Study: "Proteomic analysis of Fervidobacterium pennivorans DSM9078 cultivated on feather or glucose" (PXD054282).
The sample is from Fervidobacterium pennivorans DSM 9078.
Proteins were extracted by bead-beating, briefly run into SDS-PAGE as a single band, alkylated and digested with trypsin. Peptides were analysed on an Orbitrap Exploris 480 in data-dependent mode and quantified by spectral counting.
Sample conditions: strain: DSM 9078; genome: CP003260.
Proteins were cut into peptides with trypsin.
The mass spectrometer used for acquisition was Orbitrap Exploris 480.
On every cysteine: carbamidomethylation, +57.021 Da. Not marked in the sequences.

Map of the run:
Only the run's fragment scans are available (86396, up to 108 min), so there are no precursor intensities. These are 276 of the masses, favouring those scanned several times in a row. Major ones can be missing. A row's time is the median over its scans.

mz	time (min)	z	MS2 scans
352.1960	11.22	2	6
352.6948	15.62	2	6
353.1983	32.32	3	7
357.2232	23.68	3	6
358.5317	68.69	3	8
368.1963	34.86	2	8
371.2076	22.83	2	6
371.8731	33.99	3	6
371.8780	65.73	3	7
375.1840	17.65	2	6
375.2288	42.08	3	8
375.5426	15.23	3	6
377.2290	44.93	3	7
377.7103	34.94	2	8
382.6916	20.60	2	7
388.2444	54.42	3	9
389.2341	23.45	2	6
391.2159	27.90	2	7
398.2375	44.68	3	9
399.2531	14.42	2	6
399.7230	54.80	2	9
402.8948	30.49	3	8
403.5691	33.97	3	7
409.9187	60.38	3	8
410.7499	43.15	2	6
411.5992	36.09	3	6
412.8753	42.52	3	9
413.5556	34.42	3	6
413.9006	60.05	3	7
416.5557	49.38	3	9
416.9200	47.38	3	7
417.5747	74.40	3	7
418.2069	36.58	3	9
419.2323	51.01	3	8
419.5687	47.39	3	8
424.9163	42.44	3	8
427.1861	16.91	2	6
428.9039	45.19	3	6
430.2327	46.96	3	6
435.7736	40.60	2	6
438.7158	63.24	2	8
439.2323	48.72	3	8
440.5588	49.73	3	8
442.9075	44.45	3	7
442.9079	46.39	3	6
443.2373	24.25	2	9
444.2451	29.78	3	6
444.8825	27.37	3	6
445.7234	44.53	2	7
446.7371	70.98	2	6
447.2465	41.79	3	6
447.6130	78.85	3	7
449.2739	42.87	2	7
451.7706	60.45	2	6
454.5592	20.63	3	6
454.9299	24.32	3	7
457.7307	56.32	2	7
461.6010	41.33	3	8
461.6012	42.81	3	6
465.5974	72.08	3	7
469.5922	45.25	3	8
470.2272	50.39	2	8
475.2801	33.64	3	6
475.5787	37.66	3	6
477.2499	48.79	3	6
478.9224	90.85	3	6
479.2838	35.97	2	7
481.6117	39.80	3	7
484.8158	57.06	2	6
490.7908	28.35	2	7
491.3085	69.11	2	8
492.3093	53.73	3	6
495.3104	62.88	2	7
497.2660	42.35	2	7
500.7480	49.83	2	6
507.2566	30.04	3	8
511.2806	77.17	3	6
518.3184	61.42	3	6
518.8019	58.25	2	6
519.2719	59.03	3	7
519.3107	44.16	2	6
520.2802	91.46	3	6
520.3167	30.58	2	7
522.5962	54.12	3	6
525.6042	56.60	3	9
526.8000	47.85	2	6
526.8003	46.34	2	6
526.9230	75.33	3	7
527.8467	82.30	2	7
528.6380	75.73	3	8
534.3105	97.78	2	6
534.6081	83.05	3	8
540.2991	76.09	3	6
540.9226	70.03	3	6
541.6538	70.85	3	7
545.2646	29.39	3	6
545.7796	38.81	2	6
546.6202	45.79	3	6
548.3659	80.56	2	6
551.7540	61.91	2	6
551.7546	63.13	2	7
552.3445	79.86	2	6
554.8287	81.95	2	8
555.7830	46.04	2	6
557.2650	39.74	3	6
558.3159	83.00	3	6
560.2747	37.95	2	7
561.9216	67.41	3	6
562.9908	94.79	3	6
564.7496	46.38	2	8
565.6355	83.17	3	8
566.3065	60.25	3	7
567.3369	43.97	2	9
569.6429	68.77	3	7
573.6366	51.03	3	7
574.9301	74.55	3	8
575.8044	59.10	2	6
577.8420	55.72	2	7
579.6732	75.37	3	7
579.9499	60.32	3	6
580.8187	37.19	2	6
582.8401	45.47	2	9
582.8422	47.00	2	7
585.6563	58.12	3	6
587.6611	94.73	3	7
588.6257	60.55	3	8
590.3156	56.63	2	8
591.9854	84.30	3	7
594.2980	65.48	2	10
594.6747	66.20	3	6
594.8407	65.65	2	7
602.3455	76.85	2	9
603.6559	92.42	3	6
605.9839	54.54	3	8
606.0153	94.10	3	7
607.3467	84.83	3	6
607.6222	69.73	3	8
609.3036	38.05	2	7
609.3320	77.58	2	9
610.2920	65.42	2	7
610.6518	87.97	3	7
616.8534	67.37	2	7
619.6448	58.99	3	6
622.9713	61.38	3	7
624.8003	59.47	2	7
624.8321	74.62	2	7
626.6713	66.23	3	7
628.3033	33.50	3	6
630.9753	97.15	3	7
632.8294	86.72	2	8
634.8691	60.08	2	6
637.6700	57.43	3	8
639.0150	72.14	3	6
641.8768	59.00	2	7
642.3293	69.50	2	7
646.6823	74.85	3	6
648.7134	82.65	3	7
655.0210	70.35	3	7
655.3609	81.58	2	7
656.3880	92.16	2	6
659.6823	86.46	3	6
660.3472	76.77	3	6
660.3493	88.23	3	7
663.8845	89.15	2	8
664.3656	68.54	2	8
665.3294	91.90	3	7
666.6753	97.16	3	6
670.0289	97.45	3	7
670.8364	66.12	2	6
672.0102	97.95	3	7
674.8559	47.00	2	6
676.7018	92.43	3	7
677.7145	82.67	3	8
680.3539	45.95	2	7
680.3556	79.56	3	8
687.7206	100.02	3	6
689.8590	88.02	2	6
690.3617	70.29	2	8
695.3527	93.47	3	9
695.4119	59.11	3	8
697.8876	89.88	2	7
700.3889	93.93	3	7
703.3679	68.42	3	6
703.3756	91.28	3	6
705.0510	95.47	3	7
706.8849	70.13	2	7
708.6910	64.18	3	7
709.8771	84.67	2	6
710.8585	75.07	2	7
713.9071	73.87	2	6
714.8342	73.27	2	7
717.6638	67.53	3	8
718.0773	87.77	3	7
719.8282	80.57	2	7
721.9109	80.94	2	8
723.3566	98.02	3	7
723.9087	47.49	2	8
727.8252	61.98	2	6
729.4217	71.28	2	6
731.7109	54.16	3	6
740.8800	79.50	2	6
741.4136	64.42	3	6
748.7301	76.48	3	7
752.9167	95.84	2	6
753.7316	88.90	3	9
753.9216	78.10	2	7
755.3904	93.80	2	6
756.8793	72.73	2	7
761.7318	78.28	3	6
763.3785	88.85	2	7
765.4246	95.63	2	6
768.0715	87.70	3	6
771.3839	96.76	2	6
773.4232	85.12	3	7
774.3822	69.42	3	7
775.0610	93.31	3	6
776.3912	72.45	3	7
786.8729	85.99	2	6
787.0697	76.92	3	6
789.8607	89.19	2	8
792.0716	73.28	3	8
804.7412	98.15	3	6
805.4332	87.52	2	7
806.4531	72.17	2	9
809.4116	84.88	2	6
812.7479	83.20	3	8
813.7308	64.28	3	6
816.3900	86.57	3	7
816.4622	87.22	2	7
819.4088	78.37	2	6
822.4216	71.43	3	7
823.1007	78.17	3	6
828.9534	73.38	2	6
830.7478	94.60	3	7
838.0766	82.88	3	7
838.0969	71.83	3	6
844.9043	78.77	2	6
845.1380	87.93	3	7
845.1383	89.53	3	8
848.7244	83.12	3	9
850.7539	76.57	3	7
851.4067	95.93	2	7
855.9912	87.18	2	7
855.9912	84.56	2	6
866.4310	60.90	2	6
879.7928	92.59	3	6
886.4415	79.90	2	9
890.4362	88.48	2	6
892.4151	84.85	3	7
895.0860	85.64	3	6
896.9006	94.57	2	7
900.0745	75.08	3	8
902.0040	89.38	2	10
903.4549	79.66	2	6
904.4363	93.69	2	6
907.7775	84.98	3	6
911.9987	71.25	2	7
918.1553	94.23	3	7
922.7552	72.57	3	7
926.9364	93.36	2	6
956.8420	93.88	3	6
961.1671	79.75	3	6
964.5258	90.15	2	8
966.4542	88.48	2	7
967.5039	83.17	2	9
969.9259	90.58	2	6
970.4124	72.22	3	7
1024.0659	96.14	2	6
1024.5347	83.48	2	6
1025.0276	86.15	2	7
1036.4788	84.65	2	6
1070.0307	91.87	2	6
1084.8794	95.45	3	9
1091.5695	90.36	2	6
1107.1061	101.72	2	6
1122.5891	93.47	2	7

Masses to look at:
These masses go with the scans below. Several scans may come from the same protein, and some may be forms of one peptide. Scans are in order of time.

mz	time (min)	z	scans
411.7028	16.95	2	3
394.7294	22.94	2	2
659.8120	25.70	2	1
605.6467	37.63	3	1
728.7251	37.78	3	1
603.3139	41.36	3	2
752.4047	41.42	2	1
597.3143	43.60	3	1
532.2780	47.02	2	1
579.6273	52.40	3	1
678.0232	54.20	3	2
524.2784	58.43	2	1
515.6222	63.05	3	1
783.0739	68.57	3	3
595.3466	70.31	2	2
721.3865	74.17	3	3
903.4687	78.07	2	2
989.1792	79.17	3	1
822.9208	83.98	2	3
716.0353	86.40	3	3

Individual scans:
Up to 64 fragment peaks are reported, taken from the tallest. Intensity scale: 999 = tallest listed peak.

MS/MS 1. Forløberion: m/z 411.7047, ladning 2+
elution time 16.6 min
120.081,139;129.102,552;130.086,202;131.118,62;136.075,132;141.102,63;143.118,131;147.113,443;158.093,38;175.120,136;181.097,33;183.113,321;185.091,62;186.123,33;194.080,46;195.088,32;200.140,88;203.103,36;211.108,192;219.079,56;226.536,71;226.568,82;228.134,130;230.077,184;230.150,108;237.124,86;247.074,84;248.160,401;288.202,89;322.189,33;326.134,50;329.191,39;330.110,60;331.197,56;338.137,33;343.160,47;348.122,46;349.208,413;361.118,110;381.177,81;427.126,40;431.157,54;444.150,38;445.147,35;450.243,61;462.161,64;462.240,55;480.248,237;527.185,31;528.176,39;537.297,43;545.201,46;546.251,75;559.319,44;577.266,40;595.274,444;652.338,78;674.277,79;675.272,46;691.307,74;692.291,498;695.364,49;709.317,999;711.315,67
Peak assignments: 129.102 y1-H2O, 130.086 y1-NH3, 147.113 y1, 185.091 internal TT-H2O, 200.140 a2, 203.103 internal TT, 211.108 b2-NH3, 219.079 internal DM-CO, 228.134 b2, 230.077 internal ND, 230.150 y2-H2O, 247.074 internal DM, 248.160 y2, 326.134 b3-NH3, 330.110 internal DMT-H2O, 331.197 y3-H2O, 343.160 b3, 348.122 internal DMT, 349.208 y3, 361.118 internal NDM, 462.161 internal NDMT, 462.240 y4-H2O, 480.248 y4, 577.266 y5-H2O, 595.274 y5, 691.307 y6-H2O, 692.291 y6-NH3, 709.317 y6
Proposed peptide: LNDMTTK
Posterior probability: 0.99
Could also be: none found

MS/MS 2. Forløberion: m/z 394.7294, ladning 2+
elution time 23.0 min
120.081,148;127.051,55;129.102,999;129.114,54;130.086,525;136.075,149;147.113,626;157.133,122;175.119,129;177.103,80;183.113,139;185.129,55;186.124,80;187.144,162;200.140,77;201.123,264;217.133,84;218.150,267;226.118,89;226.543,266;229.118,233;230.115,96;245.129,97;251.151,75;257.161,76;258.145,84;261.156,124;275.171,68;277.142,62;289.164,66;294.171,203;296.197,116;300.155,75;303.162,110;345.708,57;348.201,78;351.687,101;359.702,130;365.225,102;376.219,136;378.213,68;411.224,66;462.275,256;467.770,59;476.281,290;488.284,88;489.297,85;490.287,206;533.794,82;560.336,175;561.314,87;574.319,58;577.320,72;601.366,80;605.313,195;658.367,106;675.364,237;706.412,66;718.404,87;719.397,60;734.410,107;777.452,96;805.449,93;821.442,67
Peak assignments: 129.102 y1-H2O, 130.086 y1-NH3, 147.113 y1, 201.123 a2, 229.118 b2, 257.161 y2-H2O, 258.145 y2-NH3, 275.171 y2, 300.155 b3, 376.219 y3, 560.336 y5, 675.364 y6
Proposed peptide: LDALTQK
Posterior probability: 0.99
Could also be: none found

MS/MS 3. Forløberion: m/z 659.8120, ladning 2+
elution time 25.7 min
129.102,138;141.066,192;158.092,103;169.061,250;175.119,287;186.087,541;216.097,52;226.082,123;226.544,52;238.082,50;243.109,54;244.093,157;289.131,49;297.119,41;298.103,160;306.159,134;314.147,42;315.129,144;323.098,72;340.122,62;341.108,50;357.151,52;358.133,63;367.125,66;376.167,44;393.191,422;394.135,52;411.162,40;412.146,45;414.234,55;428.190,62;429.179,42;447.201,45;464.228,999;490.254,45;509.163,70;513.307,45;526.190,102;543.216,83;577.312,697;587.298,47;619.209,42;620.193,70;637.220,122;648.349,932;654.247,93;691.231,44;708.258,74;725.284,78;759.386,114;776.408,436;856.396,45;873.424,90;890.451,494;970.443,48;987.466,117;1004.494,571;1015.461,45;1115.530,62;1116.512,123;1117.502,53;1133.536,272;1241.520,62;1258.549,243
Peak assignments: 158.092 a2, 169.061 b2-NH3, 175.119 y1, 186.087 b2, 216.097 internal NE-CO, 226.082 internal NE-H2O, 243.109 internal NQ, 244.093 internal NE, 289.131 y2-NH3, 297.119 b3-H2O, 298.103 b3-NH3, 306.159 y2, 314.147 internal NQA, 315.129 b3, 340.122 internal NEN-H2O, 357.151 internal NNQ, 358.133 internal NEN, 376.167 y3-NH3, 393.191 y3, 411.162 b4-H2O, 412.146 b4-NH3, 428.190 internal NNQA, 447.201 y4-NH3, 464.228 y4, 526.190 b5-NH3, 543.216 b5, 577.312 y5, 648.349 y6, 654.247 b6-NH3, 725.284 b7-NH3, 759.386 y7-NH3, 776.408 y7, 873.424 y8-NH3, 890.451 y8, 987.466 y9-NH3, 1004.494 y9, 1115.530 y10-H2O, 1116.512 y10-NH3, 1133.536 y10
Proposed peptide: ANENNQAIASMR
Posterior probability: 0.99
Could also be: none found

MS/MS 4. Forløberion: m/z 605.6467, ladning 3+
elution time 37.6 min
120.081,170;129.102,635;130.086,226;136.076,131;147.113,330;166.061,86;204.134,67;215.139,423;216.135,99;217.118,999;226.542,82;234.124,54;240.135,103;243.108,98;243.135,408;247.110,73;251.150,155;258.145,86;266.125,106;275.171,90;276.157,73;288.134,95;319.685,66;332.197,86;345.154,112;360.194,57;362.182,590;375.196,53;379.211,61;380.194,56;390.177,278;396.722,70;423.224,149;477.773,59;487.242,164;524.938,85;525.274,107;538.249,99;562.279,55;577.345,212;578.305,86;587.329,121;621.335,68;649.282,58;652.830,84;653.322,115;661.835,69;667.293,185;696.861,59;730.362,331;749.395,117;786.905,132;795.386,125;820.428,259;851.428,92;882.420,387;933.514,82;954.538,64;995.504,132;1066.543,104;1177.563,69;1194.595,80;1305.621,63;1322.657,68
Peak assignments: 120.081 imm. F, 129.102 y1-H2O, 130.086 y1-NH3, 147.113 y1, 215.139 a2, 216.135 internal SK, 243.135 b2, 251.150 internal IH, 258.145 y2-H2O, 266.125 internal HQ, 276.157 y2, 362.182 internal EIH-H2O, 375.196 b6²⁺, 379.211 internal IHQ, 380.194 internal EIH, 423.224 y3, 487.242 y12³⁺, 524.938 y13³⁺, 525.274 y13³⁺ iso1, 538.249 y4, 621.335 b5, 649.282 y5-H2O, 652.830 y11-H2O²⁺, 653.322 y11-NH3²⁺, 661.835 y11²⁺, 667.293 y5, 696.861 b12²⁺, 730.362 y12²⁺, 749.395 b6, 786.905 y13²⁺, 795.386 y6, 820.428 b7, 851.428 y14²⁺, 882.420 y7, 933.514 b8, 995.504 y8, 1066.543 y9, 1177.563 y10-NH3, 1194.595 y10, 1305.621 y11-NH3, 1322.657 y11
Proposed peptide: LEIHQQALSKEDFEK
Posterior probability: 0.99
Could also be: none found

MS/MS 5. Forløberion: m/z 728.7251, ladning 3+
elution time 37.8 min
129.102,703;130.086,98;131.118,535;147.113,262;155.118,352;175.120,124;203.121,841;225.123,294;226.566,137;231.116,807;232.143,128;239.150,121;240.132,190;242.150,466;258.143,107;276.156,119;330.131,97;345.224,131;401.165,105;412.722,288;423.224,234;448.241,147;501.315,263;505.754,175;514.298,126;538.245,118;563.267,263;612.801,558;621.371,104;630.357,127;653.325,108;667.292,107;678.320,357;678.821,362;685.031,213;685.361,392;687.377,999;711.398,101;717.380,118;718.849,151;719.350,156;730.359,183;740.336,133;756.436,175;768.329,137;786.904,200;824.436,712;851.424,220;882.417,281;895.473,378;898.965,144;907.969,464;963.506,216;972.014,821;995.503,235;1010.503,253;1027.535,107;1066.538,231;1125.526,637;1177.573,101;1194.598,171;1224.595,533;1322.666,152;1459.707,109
Relative to scan 4, this peptide measures about 369.24 Da heavier. The peaks in common include that scan's y7, y8, y9, y10, y11, y12²⁺, y13²⁺ and y14²⁺.
Peak assignments: 129.102 y1-H2O, 130.086 y1-NH3, 147.113 y1, 225.123 b2-NH3, 242.150 b2, 258.143 y2-H2O, 276.156 y2, 423.224 y3, 538.245 y4, 653.325 y11-NH3²⁺, 667.292 y5, 730.359 y12²⁺, 786.904 y13²⁺, 851.424 y14²⁺, 882.417 y7, 898.965 y15-H2O²⁺, 907.969 y15²⁺, 963.506 y16-NH3²⁺, 972.014 y16²⁺, 995.503 y8, 1027.535 y17-NH3²⁺, 1066.538 y9, 1177.573 y10-NH3, 1194.598 y10, 1322.666 y11, 1459.707 y12
Proposed peptide: IQKLEIHQQALSKEDFEK
Posterior probability: 0.99
Could also be: none found

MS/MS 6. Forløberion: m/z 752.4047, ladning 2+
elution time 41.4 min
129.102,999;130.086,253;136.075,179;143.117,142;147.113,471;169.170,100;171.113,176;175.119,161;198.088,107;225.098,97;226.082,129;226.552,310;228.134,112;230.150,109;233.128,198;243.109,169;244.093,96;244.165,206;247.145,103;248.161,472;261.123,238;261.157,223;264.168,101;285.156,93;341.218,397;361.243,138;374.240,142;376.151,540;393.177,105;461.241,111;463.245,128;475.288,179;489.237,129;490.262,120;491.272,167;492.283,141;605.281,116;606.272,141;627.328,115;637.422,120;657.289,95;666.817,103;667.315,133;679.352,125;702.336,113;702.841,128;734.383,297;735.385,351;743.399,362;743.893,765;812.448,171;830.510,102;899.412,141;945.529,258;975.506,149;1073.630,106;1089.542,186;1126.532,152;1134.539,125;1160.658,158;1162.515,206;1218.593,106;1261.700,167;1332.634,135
Peak assignments: 129.102 y1-H2O, 130.086 y1-NH3, 147.113 y1, 225.098 b2-H2O, 226.082 b2-NH3, 230.150 y2-H2O, 243.109 b2, 248.161 y2, 341.218 internal LLN, 361.243 y3, 393.177 b7-H2O²⁺, 475.288 y4, 657.289 b6-NH3, 679.352 b12²⁺, 743.399 parent-H2O²⁺, 743.893 parent-NH3²⁺, 899.412 b8-NH3, 945.529 y8, 1073.630 y9, 1126.532 b10-NH3, 1160.658 y10, 1261.700 y11
Proposed peptide: QNTSKDELLNLTK
Posterior probability: 0.99
Could also be: none found

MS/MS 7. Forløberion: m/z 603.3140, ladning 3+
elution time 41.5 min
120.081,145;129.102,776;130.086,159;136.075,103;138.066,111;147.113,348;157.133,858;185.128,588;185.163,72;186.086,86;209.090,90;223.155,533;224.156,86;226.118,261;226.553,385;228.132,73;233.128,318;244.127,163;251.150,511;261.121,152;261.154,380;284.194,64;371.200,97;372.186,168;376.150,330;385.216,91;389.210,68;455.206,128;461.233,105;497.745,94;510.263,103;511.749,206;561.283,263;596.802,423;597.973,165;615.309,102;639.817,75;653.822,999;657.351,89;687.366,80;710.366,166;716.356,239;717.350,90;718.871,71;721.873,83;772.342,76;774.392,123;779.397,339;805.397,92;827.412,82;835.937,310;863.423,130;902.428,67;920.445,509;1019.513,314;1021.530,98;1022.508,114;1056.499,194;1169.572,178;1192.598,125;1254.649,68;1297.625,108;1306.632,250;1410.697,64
Peak assignments: 129.102 y1-H2O, 130.086 y1-NH3, 147.113 y1, 186.086 internal AN, 223.155 a2, 224.156 a2 iso1, 244.127 y2-NH3, 251.150 b2, 261.154 y2, 284.194 internal IVA, 372.186 y3-NH3, 385.216 y7-NH3²⁺, 389.210 y3, 455.206 b7²⁺, 511.749 b8²⁺, 561.283 b9²⁺, 596.802 b10²⁺, 653.822 b11²⁺, 657.351 y11²⁺, 687.366 y6, 710.366 b12²⁺, 721.873 y12²⁺, 774.392 b13²⁺, 779.397 y13²⁺, 827.412 y14-NH3²⁺, 835.937 y14²⁺, 1192.598 b10, 1306.632 b11
Proposed peptide: HLDEEREIVANIQNK
Posterior probability: 0.99
Could also be: none found

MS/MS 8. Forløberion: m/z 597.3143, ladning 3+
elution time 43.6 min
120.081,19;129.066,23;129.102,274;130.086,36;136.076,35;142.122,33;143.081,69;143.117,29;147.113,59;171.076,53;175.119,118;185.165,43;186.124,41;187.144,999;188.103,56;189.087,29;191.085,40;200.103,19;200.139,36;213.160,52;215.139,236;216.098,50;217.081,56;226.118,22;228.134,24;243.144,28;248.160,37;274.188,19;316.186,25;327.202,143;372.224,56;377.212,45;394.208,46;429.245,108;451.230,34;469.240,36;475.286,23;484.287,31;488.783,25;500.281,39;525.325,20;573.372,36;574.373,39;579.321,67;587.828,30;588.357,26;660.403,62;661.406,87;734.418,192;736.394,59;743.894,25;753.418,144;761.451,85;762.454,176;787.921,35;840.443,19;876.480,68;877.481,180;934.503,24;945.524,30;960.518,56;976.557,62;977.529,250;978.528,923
Relative to scan 6, this peptide measures about 286.13 Da heavier. Shared peaks include that scan's y1, y2, y4 and y8.
Peak assignments: 129.102 y1-H2O, 130.086 y1-NH3, 147.113 y1, 188.103 a2, 216.098 b2, 248.160 y2, 475.286 y4, 743.894 y13-NH3²⁺, 787.921 y14²⁺, 945.524 y8
Proposed peptide: NTAQNTSKDELLNLTK
Posterior probability: 0.80
Could also be: none found

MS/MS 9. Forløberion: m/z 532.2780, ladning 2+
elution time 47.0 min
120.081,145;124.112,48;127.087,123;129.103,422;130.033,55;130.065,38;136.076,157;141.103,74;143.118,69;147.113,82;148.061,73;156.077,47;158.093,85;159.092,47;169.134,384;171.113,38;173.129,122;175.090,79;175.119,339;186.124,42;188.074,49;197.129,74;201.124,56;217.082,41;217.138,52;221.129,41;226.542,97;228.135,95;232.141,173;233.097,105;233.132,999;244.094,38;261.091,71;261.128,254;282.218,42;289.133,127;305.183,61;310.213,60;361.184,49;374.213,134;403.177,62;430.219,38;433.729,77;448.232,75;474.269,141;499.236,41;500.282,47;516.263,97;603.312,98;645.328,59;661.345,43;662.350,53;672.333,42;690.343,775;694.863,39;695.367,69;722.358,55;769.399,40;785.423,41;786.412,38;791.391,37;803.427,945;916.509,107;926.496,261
Peak assignments: 158.093 y1-NH3, 173.129 internal IS-CO, 175.119 y1, 197.129 b2-CH4SO, 201.124 internal IS, 217.082 internal SE, 232.141 y2, 233.132 a2, 261.128 b2, 310.213 b3-CH4SO, 361.184 y3, 374.213 b3, 474.269 y4, 500.282 parent-CH4SO²⁺, 603.312 y5, 672.333 y6-H2O, 690.343 y6, 785.423 y7-H2O, 803.427 y7, 916.509 y8
Proposed peptide: M[Oxidation]IISELEGR
Posterior probability: 0.99
Could also be: none found

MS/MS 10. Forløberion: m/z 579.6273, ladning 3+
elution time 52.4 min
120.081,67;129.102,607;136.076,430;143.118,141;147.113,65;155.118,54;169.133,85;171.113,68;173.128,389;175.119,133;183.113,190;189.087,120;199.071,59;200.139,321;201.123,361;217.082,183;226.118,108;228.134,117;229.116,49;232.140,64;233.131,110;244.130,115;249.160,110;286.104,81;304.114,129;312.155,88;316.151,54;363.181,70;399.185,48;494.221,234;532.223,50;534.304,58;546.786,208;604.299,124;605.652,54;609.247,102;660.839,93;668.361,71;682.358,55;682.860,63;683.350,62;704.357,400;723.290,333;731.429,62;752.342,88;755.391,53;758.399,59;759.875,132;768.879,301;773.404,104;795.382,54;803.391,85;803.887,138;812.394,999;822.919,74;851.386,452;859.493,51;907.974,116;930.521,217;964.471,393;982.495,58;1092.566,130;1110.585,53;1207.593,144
Peak assignments: 173.128 a2, 175.119 y1, 183.113 b2-H2O, 189.087 internal SE-CO, 199.071 internal SE-H2O, 201.123 b2, 217.082 internal SE, 229.116 internal LD, 232.140 y2, 244.130 internal DK, 286.104 internal SES-H2O, 304.114 internal SES, 312.155 b3-H2O, 316.151 internal SLD, 363.181 y3, 399.185 b4-H2O, 494.221 y4, 546.786 y9²⁺, 604.299 y10²⁺, 609.247 y5, 660.839 y11²⁺, 704.357 y12²⁺, 723.290 y6, 755.391 b7-H2O, 759.875 y13-H2O²⁺, 768.879 y13²⁺, 773.404 b7, 803.391 y14-H2O²⁺, 803.887 y14-NH3²⁺, 812.394 y14²⁺, 851.386 y7, 964.471 y8, 1092.566 y9, 1207.593 y10
Proposed peptide: ISESLDKLKNDMMGR
Posterior probability: 0.99
Could also be: none found

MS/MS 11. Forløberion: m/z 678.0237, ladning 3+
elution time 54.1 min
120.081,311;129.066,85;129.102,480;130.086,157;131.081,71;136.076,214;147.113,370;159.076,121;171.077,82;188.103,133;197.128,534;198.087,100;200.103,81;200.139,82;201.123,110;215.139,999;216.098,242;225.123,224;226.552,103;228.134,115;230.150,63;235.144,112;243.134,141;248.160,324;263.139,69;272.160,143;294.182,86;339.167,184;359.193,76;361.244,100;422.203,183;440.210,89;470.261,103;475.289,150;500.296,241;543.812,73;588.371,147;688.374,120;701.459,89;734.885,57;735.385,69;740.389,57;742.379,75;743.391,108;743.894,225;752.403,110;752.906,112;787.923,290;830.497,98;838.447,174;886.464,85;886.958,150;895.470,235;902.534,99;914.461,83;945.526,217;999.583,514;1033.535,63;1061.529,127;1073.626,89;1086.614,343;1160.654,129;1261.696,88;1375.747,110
Compared with scan 6, the neutral mass is about 528.25 Da heavier. Recurring here: that scan's y1, y2, y3, y4, y8, y9, y10 and y11.
Peak assignments: 129.102 y1-H2O, 130.086 y1-NH3, 147.113 y1, 188.103 internal NT-CO, 198.087 internal NT-H2O, 200.103 internal AQ, 200.139 internal LN-CO, 215.139 a2, 216.098 internal NT, 225.123 b2-H2O, 228.134 internal LN, 230.150 y2-H2O, 243.134 b2, 248.160 y2, 339.167 b3-H2O, 361.244 y3, 440.210 b4-H2O, 470.261 internal ELLN, 475.289 y4, 588.371 y5, 688.374 y12²⁺, 701.459 y6, 743.894 y13-NH3²⁺, 752.403 y13²⁺, 752.906 y13²⁺ iso1, 787.923 y14²⁺, 830.497 y7, 838.447 y15²⁺, 886.464 y16-H2O²⁺, 886.958 y16-NH3²⁺, 895.470 y16²⁺, 945.526 y8, 1073.626 y9, 1160.654 y10, 1261.696 y11, 1375.747 y12
Proposed peptide: ELNTAQNTSKDELLNLTK
Posterior probability: 0.99
Could also be: none found

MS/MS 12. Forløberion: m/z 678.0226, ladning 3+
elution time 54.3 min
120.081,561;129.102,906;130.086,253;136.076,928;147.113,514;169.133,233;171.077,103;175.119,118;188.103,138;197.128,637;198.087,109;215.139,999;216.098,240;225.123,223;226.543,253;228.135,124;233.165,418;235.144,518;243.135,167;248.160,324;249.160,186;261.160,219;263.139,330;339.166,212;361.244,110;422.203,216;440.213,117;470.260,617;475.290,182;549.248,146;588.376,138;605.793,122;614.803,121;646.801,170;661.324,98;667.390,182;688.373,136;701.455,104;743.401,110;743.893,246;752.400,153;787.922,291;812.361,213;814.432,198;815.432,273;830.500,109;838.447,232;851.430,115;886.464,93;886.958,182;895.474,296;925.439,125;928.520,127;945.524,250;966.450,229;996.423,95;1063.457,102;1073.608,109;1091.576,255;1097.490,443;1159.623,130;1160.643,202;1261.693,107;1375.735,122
The same precursor as scan 11 and at about the same time. The peaks in common include scan 11's y10, y11, y12, y12²⁺, y13²⁺, y14²⁺, y15²⁺ and y16²⁺.
Peak assignments: 129.102 y1-H2O, 130.086 y1-NH3, 147.113 y1, 215.139 a2, 225.123 b2-H2O, 243.135 b2, 248.160 y2, 339.166 b3-H2O, 361.244 y3, 440.213 b4-H2O, 470.260 internal ELLN, 475.290 y4, 588.376 y5, 688.373 y12²⁺, 701.455 y6, 743.401 y13-H2O²⁺, 743.893 y13-NH3²⁺, 752.400 y13²⁺, 787.922 y14²⁺, 830.500 y7, 838.447 y15²⁺, 886.464 y16-H2O²⁺, 886.958 y16-NH3²⁺, 895.474 y16²⁺, 945.524 y8, 1073.608 y9, 1160.643 y10, 1261.693 y11, 1375.735 y12
Proposed peptide: ELNTAQNTSKDELLNLTK
Posterior probability: 0.99
Could also be: none found

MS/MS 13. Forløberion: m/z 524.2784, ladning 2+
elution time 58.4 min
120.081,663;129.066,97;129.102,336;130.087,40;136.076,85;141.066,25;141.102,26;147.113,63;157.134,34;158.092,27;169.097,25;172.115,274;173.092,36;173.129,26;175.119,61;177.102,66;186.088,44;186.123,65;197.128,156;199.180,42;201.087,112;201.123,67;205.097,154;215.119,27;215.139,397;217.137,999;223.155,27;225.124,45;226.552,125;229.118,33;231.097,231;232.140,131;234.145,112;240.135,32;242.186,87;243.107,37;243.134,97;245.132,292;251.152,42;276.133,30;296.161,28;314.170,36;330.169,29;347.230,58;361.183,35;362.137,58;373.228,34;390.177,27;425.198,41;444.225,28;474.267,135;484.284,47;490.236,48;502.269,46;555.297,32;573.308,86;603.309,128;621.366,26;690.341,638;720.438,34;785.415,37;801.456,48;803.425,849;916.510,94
Against scan 9, the neutral mass is about 16.00 Da lighter. Recurring here: scan 9's y1, y2, y3, y4, y5, y6, y7 and y8. Moved by the same mass: scan 9's b2 to 245.132.
Peak assignments: 158.092 y1-NH3, 173.129 internal IS-CO, 175.119 y1, 201.123 internal IS, 215.139 internal EL-CO, 217.137 a2, 225.124 internal EL-H2O, 232.140 y2, 243.134 internal EL, 245.132 b2, 330.169 internal ISE, 361.183 y3, 474.267 y4, 603.309 y5, 690.341 y6, 785.415 y7-H2O, 803.425 y7, 916.510 y8
Proposed peptide: MIISELEGR
Posterior probability: 0.99
Could also be: none found

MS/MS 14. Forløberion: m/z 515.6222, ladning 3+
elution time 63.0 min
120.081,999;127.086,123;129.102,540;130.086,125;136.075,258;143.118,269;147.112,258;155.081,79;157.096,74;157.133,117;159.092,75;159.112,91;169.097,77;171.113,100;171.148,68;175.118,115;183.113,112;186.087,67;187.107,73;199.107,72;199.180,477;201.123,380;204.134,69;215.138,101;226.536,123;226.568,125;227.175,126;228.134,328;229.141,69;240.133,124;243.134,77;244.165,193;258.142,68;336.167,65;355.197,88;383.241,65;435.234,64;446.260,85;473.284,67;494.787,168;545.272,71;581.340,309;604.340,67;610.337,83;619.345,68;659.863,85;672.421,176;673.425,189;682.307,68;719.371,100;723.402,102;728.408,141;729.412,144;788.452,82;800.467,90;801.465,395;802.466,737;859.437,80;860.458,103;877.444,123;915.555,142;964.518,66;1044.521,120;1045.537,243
Peak assignments: 129.102 y1-H2O, 130.086 y1-NH3, 147.112 y1, 159.112 a2, 169.097 b2-H2O, 187.107 b2, 240.133 b3-H2O, 258.142 b3, 723.402 y13²⁺, 788.452 y7
Proposed peptide: VSALEEKLDALTQK
Posterior probability: 0.90
Could also be: none found

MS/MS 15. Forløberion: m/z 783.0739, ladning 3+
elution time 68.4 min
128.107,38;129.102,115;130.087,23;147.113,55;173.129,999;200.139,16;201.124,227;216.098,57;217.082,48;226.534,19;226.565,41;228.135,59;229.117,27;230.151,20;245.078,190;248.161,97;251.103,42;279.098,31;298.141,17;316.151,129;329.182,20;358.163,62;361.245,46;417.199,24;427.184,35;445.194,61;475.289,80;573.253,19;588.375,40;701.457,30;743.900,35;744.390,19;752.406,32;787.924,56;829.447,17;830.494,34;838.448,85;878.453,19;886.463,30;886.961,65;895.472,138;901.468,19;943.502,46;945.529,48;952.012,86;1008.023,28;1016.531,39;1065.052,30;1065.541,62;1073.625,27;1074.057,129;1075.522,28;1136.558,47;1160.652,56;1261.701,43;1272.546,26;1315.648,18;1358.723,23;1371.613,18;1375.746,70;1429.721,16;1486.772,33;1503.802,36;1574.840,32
Relative to scan 11, this peptide measures about 315.15 Da heavier. The peaks in common include scan 11's y9, y10, y11, y12, y13²⁺, y14²⁺, y15²⁺ and y16²⁺.
Peak assignments: 129.102 y1-H2O, 130.087 y1-NH3, 147.113 y1, 173.129 a2, 200.139 internal LN-CO, 201.124 b2, 216.098 internal NT, 217.082 internal DE-CO, 228.135 internal LN, 229.117 internal ID, 230.151 y2-H2O, 245.078 internal DE, 248.161 y2, 298.141 b3-H2O, 316.151 b3, 329.182 internal LNT, 358.163 internal IDE, 361.245 y3, 417.199 a4, 427.184 b4-H2O, 445.194 b4, 475.289 y4, 588.375 y5, 701.457 y6, 752.406 y13²⁺, 787.924 y14²⁺, 829.447 y15-H2O²⁺, 830.494 y7, 838.448 y15²⁺, 886.463 y16-H2O²⁺, 886.961 y16-NH3²⁺, 895.472 y16²⁺, 943.502 y17-NH3²⁺, 945.529 y8, 952.012 y17²⁺, 1008.023 y18-NH3²⁺, 1016.531 y18²⁺, 1065.052 y19-H2O²⁺, 1065.541 y19-NH3²⁺, 1073.625 y9, 1074.057 y19²⁺, 1160.652 y10, 1261.701 y11, 1358.723 y12-NH3, 1375.746 y12, 1486.772 y13-NH3, 1503.802 y13, 1574.840 y14
Proposed peptide: SIDELNTAQNTSKDELLNLTK
Posterior probability: 0.99
Could also be: none found

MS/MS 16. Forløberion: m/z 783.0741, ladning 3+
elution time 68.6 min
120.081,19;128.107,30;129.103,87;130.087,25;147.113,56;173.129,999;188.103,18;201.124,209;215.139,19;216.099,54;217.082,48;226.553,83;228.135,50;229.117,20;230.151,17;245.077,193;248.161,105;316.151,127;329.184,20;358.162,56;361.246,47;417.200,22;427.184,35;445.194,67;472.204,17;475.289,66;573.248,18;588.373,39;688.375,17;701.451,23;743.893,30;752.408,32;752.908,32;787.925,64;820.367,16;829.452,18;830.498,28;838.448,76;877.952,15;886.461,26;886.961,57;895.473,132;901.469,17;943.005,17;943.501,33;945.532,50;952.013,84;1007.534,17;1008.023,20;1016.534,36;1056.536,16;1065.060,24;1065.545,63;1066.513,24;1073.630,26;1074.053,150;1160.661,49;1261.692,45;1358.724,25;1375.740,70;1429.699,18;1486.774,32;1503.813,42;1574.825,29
Same precursor as scan 15 and at about the same time. Recurring here: that scan's y13²⁺, y14, y14²⁺, y15²⁺, y16²⁺, y17²⁺, y18²⁺ and y19²⁺.
Peak assignments: 129.103 y1-H2O, 130.087 y1-NH3, 147.113 y1, 173.129 a2, 188.103 internal NT-CO, 201.124 b2, 215.139 internal LT, 216.099 internal NT, 217.082 internal DE-CO, 228.135 internal LN, 229.117 internal ID, 230.151 y2-H2O, 245.077 internal DE, 248.161 y2, 316.151 b3, 329.184 internal LNT, 358.162 internal IDE, 361.246 y3, 417.200 a4, 427.184 b4-H2O, 445.194 b4, 472.204 internal DELN, 475.289 y4, 588.373 y5, 688.375 y12²⁺, 701.451 y6, 743.893 y13-NH3²⁺, 752.408 y13²⁺, 752.908 y13²⁺ iso1, 787.925 y14²⁺, 829.452 y15-H2O²⁺, 830.498 y7, 838.448 y15²⁺, 886.461 y16-H2O²⁺, 886.961 y16-NH3²⁺, 895.473 y16²⁺, 943.005 y17-H2O²⁺, 943.501 y17-NH3²⁺, 945.532 y8, 952.013 y17²⁺, 1007.534 y18-H2O²⁺, 1008.023 y18-NH3²⁺, 1016.534 y18²⁺, 1065.545 y19-NH3²⁺, 1073.630 y9, 1074.053 y19²⁺, 1160.661 y10, 1261.692 y11, 1358.724 y12-NH3, 1375.740 y12, 1486.774 y13-NH3, 1503.813 y13, 1574.825 y14
Proposed peptide: SIDELNTAQNTSKDELLNLTK
Posterior probability: 0.99
Could also be: none found

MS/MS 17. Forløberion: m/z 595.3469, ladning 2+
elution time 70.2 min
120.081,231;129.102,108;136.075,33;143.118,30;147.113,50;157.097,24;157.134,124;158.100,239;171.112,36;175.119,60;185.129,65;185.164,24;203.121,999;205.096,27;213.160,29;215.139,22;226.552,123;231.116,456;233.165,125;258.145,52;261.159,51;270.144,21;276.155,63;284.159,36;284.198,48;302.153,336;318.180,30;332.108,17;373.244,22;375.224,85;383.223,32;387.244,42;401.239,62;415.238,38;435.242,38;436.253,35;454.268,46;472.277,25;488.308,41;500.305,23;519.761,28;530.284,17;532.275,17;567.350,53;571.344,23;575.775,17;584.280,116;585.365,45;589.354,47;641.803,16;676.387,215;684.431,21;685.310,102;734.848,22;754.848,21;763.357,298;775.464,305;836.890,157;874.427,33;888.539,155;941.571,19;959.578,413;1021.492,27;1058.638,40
Peak assignments: 129.102 y1-H2O, 143.118 internal VA-CO, 147.113 y1, 157.134 internal AI-CO, 171.112 internal VA, 185.129 internal AI, 185.164 internal IV-CO, 203.121 a2, 213.160 internal IV, 215.139 internal TL, 231.116 b2, 258.145 y2-H2O, 276.155 y2, 284.198 internal VAI, 302.153 b3, 375.224 y3, 387.244 a4, 401.239 internal IVST, 415.238 b4, 488.308 y4, 571.344 y5-H2O, 589.354 y5, 676.387 y6, 888.539 y8, 941.571 y9-H2O, 959.578 y9, 1058.638 y10
Proposed peptide: MVAIVSTLVEK
Posterior probability: 0.99
Could also be: none found

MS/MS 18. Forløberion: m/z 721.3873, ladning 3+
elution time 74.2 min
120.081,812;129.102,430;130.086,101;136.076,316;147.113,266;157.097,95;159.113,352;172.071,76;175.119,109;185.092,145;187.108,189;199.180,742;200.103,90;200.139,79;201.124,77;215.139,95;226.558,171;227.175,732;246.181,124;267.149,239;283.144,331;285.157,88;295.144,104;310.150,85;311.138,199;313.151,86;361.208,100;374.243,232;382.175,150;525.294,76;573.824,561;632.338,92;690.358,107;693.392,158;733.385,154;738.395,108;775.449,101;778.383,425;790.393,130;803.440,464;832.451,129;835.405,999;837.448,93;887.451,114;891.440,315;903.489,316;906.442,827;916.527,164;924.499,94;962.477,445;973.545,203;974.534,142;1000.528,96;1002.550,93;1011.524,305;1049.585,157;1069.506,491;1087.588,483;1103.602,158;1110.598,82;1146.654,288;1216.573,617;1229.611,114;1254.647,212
Peak assignments: 120.081 imm. F, 129.102 y1-H2O, 130.086 y1-NH3, 147.113 y1, 201.124 b2, 246.181 y2, 285.157 internal IGN, 361.208 y3, 690.358 b6, 775.449 a7, 790.393 y7, 803.440 b7, 891.440 y8, 916.527 b8, 962.477 y9, 973.545 b9, 1087.588 b10, 1229.611 y12-NH3
Proposed peptide: ISRFEGLIGNIATNDTVDVK
Posterior probability: 0.99
Could also be: none found
Apparently also in the isolation window: IIFYAGPTFSNGR, charge 2, m/z 721.87; its peaks: 175.119 y1, 227.175 b2, 374.243 b3, 778.383 y7, 835.405 y8, 906.442 y9, 1069.506 y10, 1216.573 y11

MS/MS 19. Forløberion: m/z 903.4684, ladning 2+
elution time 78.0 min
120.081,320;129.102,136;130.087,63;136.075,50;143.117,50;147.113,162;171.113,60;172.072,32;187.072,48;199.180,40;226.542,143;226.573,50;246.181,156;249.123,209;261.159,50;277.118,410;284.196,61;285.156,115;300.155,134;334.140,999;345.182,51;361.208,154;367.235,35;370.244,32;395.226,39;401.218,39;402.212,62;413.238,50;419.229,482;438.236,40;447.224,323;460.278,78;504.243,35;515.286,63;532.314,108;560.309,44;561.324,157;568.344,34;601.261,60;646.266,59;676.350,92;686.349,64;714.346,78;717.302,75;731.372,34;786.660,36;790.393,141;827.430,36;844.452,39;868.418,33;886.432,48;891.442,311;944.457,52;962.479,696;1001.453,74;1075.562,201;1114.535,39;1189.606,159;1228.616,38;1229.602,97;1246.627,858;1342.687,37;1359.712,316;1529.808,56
Compared with scan 18, this peptide measures about 356.22 Da lighter. Shared peaks include that scan's y1, y2, y3, y7, y8 and y9. Shifted by that mass: that scan's b6 to 334.140 (b3 here), b7 to 447.224 (b4 here), b8 to 560.309 (b5 here), b10 to 731.372 (b7 here).
Peak assignments: 120.081 imm. F, 129.102 y1-H2O, 130.087 y1-NH3, 143.117 internal GL-CO, 147.113 y1, 171.113 internal GL, 172.072 internal GN, 187.072 internal EG, 246.181 y2, 249.123 a2, 277.118 b2, 284.196 internal GLI, 285.156 internal IGN, 300.155 internal EGL, 334.140 b3, 361.208 y3, 413.238 internal EGLI, 419.229 a4, 447.224 b4, 460.278 y4, 532.314 a5, 560.309 b5, 561.324 y5, 676.350 y6, 714.346 b7-NH3, 731.372 b7, 790.393 y7, 827.430 b8-NH3, 844.452 b8, 891.442 y8, 962.479 y9, 1075.562 y10, 1189.606 y11, 1228.616 y12-H2O, 1229.602 y12-NH3, 1246.627 y12, 1342.687 y13-NH3, 1359.712 y13, 1529.808 y15
Proposed peptide: FEGLIGNIATNDTVDVK
Posterior probability: 0.99
Could also be: none found

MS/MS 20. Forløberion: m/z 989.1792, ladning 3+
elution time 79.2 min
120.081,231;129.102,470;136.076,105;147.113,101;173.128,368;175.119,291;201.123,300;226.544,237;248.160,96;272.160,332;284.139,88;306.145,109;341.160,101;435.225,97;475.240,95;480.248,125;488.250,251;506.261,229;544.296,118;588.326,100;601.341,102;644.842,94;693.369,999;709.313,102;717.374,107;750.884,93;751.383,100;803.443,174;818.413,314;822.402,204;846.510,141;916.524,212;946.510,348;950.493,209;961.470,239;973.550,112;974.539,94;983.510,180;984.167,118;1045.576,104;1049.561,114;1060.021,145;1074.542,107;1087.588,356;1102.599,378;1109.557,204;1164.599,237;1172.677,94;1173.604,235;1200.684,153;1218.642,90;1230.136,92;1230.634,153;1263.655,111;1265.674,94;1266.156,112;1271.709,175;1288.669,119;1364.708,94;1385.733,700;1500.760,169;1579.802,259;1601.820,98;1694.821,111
Compared with scan 18, the neutral mass is about 803.38 Da heavier. The peaks in common include that scan's b2, b7, b8, b9, b10 and y1. Moved by the same mass: scan 18's y2 to 1049.561 (y9 here), y3 to 1164.599 (y10 here), y8 to 1694.821 (y15 here).
Peak assignments: 120.081 imm. F, 129.102 y1-H2O, 147.113 y1, 173.128 a2, 201.123 b2, 248.160 y2, 480.248 y4, 544.296 b10²⁺, 709.313 y6, 803.443 b7, 822.402 y7, 916.524 b8, 950.493 y8, 973.550 b9, 983.510 parent-NH3³⁺, 1049.561 y9, 1087.588 b10, 1164.599 y10, 1172.677 a11, 1200.684 b11, 1263.655 y11, 1271.709 b12, 1364.708 y12, 1601.820 b15, 1694.821 y15
Proposed peptide: ISRFEGLIGNIATNDTVDVKLNDMTTK
Posterior probability: 0.99
Could also be: none found
Apparently also in the isolation window: SIAYAIKVDEAGFVDPWGVKTEIYHR, charge 3, m/z 988.85; its peaks: 175.119 y1, 272.160 b3, 435.225 b4, 475.240 y3, 506.261 b5, 588.326 y4, 818.413 y6, 846.510 b8, 946.510 y7, 1045.576 y8, 1102.599 y9, 1218.642 b12, 1288.669 y10, 1385.733 y11, 1500.760 y12, 1579.802 b15

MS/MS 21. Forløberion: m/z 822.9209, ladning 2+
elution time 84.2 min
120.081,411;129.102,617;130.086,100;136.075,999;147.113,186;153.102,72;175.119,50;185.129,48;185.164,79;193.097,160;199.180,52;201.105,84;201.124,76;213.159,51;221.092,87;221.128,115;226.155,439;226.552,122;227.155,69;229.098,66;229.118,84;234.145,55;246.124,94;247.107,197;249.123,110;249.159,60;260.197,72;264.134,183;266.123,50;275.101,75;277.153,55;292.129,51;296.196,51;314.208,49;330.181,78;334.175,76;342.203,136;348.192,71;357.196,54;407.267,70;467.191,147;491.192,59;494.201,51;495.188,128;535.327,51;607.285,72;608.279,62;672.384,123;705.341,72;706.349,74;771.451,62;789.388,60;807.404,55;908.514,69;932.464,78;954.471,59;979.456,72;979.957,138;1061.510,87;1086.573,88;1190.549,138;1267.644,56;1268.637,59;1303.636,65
Peak assignments: 129.102 y1-H2O, 130.086 y1-NH3, 147.113 y1, 201.124 a2, 229.118 b2, 234.145 y2, 314.208 a3, 342.203 b3, 705.341 y6, 932.464 y8, 1061.510 y9, 1190.549 y10, 1303.636 y11
Proposed peptide: LDLLEENLNELDSK
Posterior probability: 0.99
Could also be: none found

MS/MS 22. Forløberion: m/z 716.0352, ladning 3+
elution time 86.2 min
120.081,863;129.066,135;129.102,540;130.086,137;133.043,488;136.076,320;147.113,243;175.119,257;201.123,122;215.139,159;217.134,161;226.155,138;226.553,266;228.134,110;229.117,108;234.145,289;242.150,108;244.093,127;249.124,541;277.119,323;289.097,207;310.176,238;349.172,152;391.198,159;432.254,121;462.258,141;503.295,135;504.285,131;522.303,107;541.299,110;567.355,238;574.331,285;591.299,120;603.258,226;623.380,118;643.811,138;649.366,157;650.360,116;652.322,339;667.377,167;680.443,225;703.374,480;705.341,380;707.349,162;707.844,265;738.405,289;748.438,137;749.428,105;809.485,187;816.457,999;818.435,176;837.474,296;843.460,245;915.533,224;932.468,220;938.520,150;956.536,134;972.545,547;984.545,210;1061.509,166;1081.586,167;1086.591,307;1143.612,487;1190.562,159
Relative to scan 21, this peptide measures about 501.26 Da heavier. The peaks in common include scan 21's y1, y2, y6, y8, y9 and y10. Shifted by that mass: scan 21's b3 to 843.460 (b7 here).
Peak assignments: 120.081 imm. F, 129.102 y1-H2O, 130.086 y1-NH3, 147.113 y1, 234.145 y2, 249.124 a2, 277.119 b2, 349.172 y3, 462.258 y4, 591.299 y5, 643.811 y11-NH3²⁺, 652.322 y11²⁺, 705.341 y6, 843.460 b7, 932.468 y8, 956.536 b8, 1061.509 y9, 1190.562 y10
Proposed peptide: FEPKLDLLEENLNELDSK
Posterior probability: 0.99
Could also be: none found

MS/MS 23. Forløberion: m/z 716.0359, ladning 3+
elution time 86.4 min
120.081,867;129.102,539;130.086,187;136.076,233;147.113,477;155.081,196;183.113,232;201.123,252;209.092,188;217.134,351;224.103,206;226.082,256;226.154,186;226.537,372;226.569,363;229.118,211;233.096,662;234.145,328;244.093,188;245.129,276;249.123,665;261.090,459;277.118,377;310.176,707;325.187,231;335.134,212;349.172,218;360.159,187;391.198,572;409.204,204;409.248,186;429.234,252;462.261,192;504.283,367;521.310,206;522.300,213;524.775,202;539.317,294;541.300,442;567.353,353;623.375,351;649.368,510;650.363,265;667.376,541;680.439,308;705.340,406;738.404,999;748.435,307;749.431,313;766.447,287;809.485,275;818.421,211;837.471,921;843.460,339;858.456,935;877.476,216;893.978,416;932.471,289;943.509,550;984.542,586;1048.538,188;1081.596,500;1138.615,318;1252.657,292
Same precursor as scan 22 and at about the same time. Recurring here: that scan's b2, b7, y1, y2, y3, y6 and y8.
Peak assignments: 120.081 imm. F, 129.102 y1-H2O, 130.086 y1-NH3, 147.113 y1, 234.145 y2, 249.123 a2, 277.118 b2, 349.172 y3, 705.340 y6, 818.421 y7, 843.460 b7, 932.471 y8
Proposed peptide: FEPKLDLLEENLNELDSK
Posterior probability: 0.99
Could also be: none found

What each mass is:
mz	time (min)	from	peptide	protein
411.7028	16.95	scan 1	LNDMTTK	S-layer protein (H9UC23)
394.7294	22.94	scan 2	LDALTQK	S-layer protein (H9UC23)
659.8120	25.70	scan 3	ANENNQAIASMR	S-layer protein (H9UC23)
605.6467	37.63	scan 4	LEIHQQALSKEDFEK	S-layer protein (H9UC23)
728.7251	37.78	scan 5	IQKLEIHQQALSKEDFEK	S-layer protein (H9UC23)
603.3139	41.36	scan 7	HLDEEREIVANIQNK	S-layer protein (H9UC23)
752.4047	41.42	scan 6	QNTSKDELLNLTK	S-layer protein (H9UC23)
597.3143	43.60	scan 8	NTAQNTSKDELLNLTK (uncertain)	S-layer protein (H9UC23), if the peptide is right
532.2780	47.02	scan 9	M[Oxidation]IISELEGR	S-layer protein (H9UC23)
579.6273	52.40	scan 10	ISESLDKLKNDMMGR	S-layer protein (H9UC23)
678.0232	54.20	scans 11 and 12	ELNTAQNTSKDELLNLTK	S-layer protein (H9UC23)
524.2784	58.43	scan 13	MIISELEGR	S-layer protein (H9UC23)
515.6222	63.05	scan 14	VSALEEKLDALTQK	S-layer protein (H9UC23)
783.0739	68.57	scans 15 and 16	SIDELNTAQNTSKDELLNLTK	S-layer protein (H9UC23)
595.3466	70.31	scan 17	MVAIVSTLVEK	S-layer protein (H9UC23)
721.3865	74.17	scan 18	ISRFEGLIGNIATNDTVDVK	S-layer protein (H9UC23)
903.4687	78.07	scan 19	FEGLIGNIATNDTVDVK	S-layer protein (H9UC23)
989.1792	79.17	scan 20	ISRFEGLIGNIATNDTVDVKLNDMTTK	S-layer protein (H9UC23)
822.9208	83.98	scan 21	LDLLEENLNELDSK	S-layer protein (H9UC23)
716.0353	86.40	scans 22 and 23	FEPKLDLLEENLNELDSK	S-layer protein (H9UC23)

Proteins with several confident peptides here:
- Scans 1, 2, 3, 4, 5, 6, 7, 9, 10, 11, 12, 13, 14, 15, 16, 17, 18, 19, 20, 21, 22 and 23: 18 peptides of S-layer protein (Ferpe_0956, H9UC23). These scans cover residues 668-731, 735-752, 759-794 and 802-843 of its 970 residues. Scan 8 may belong here too.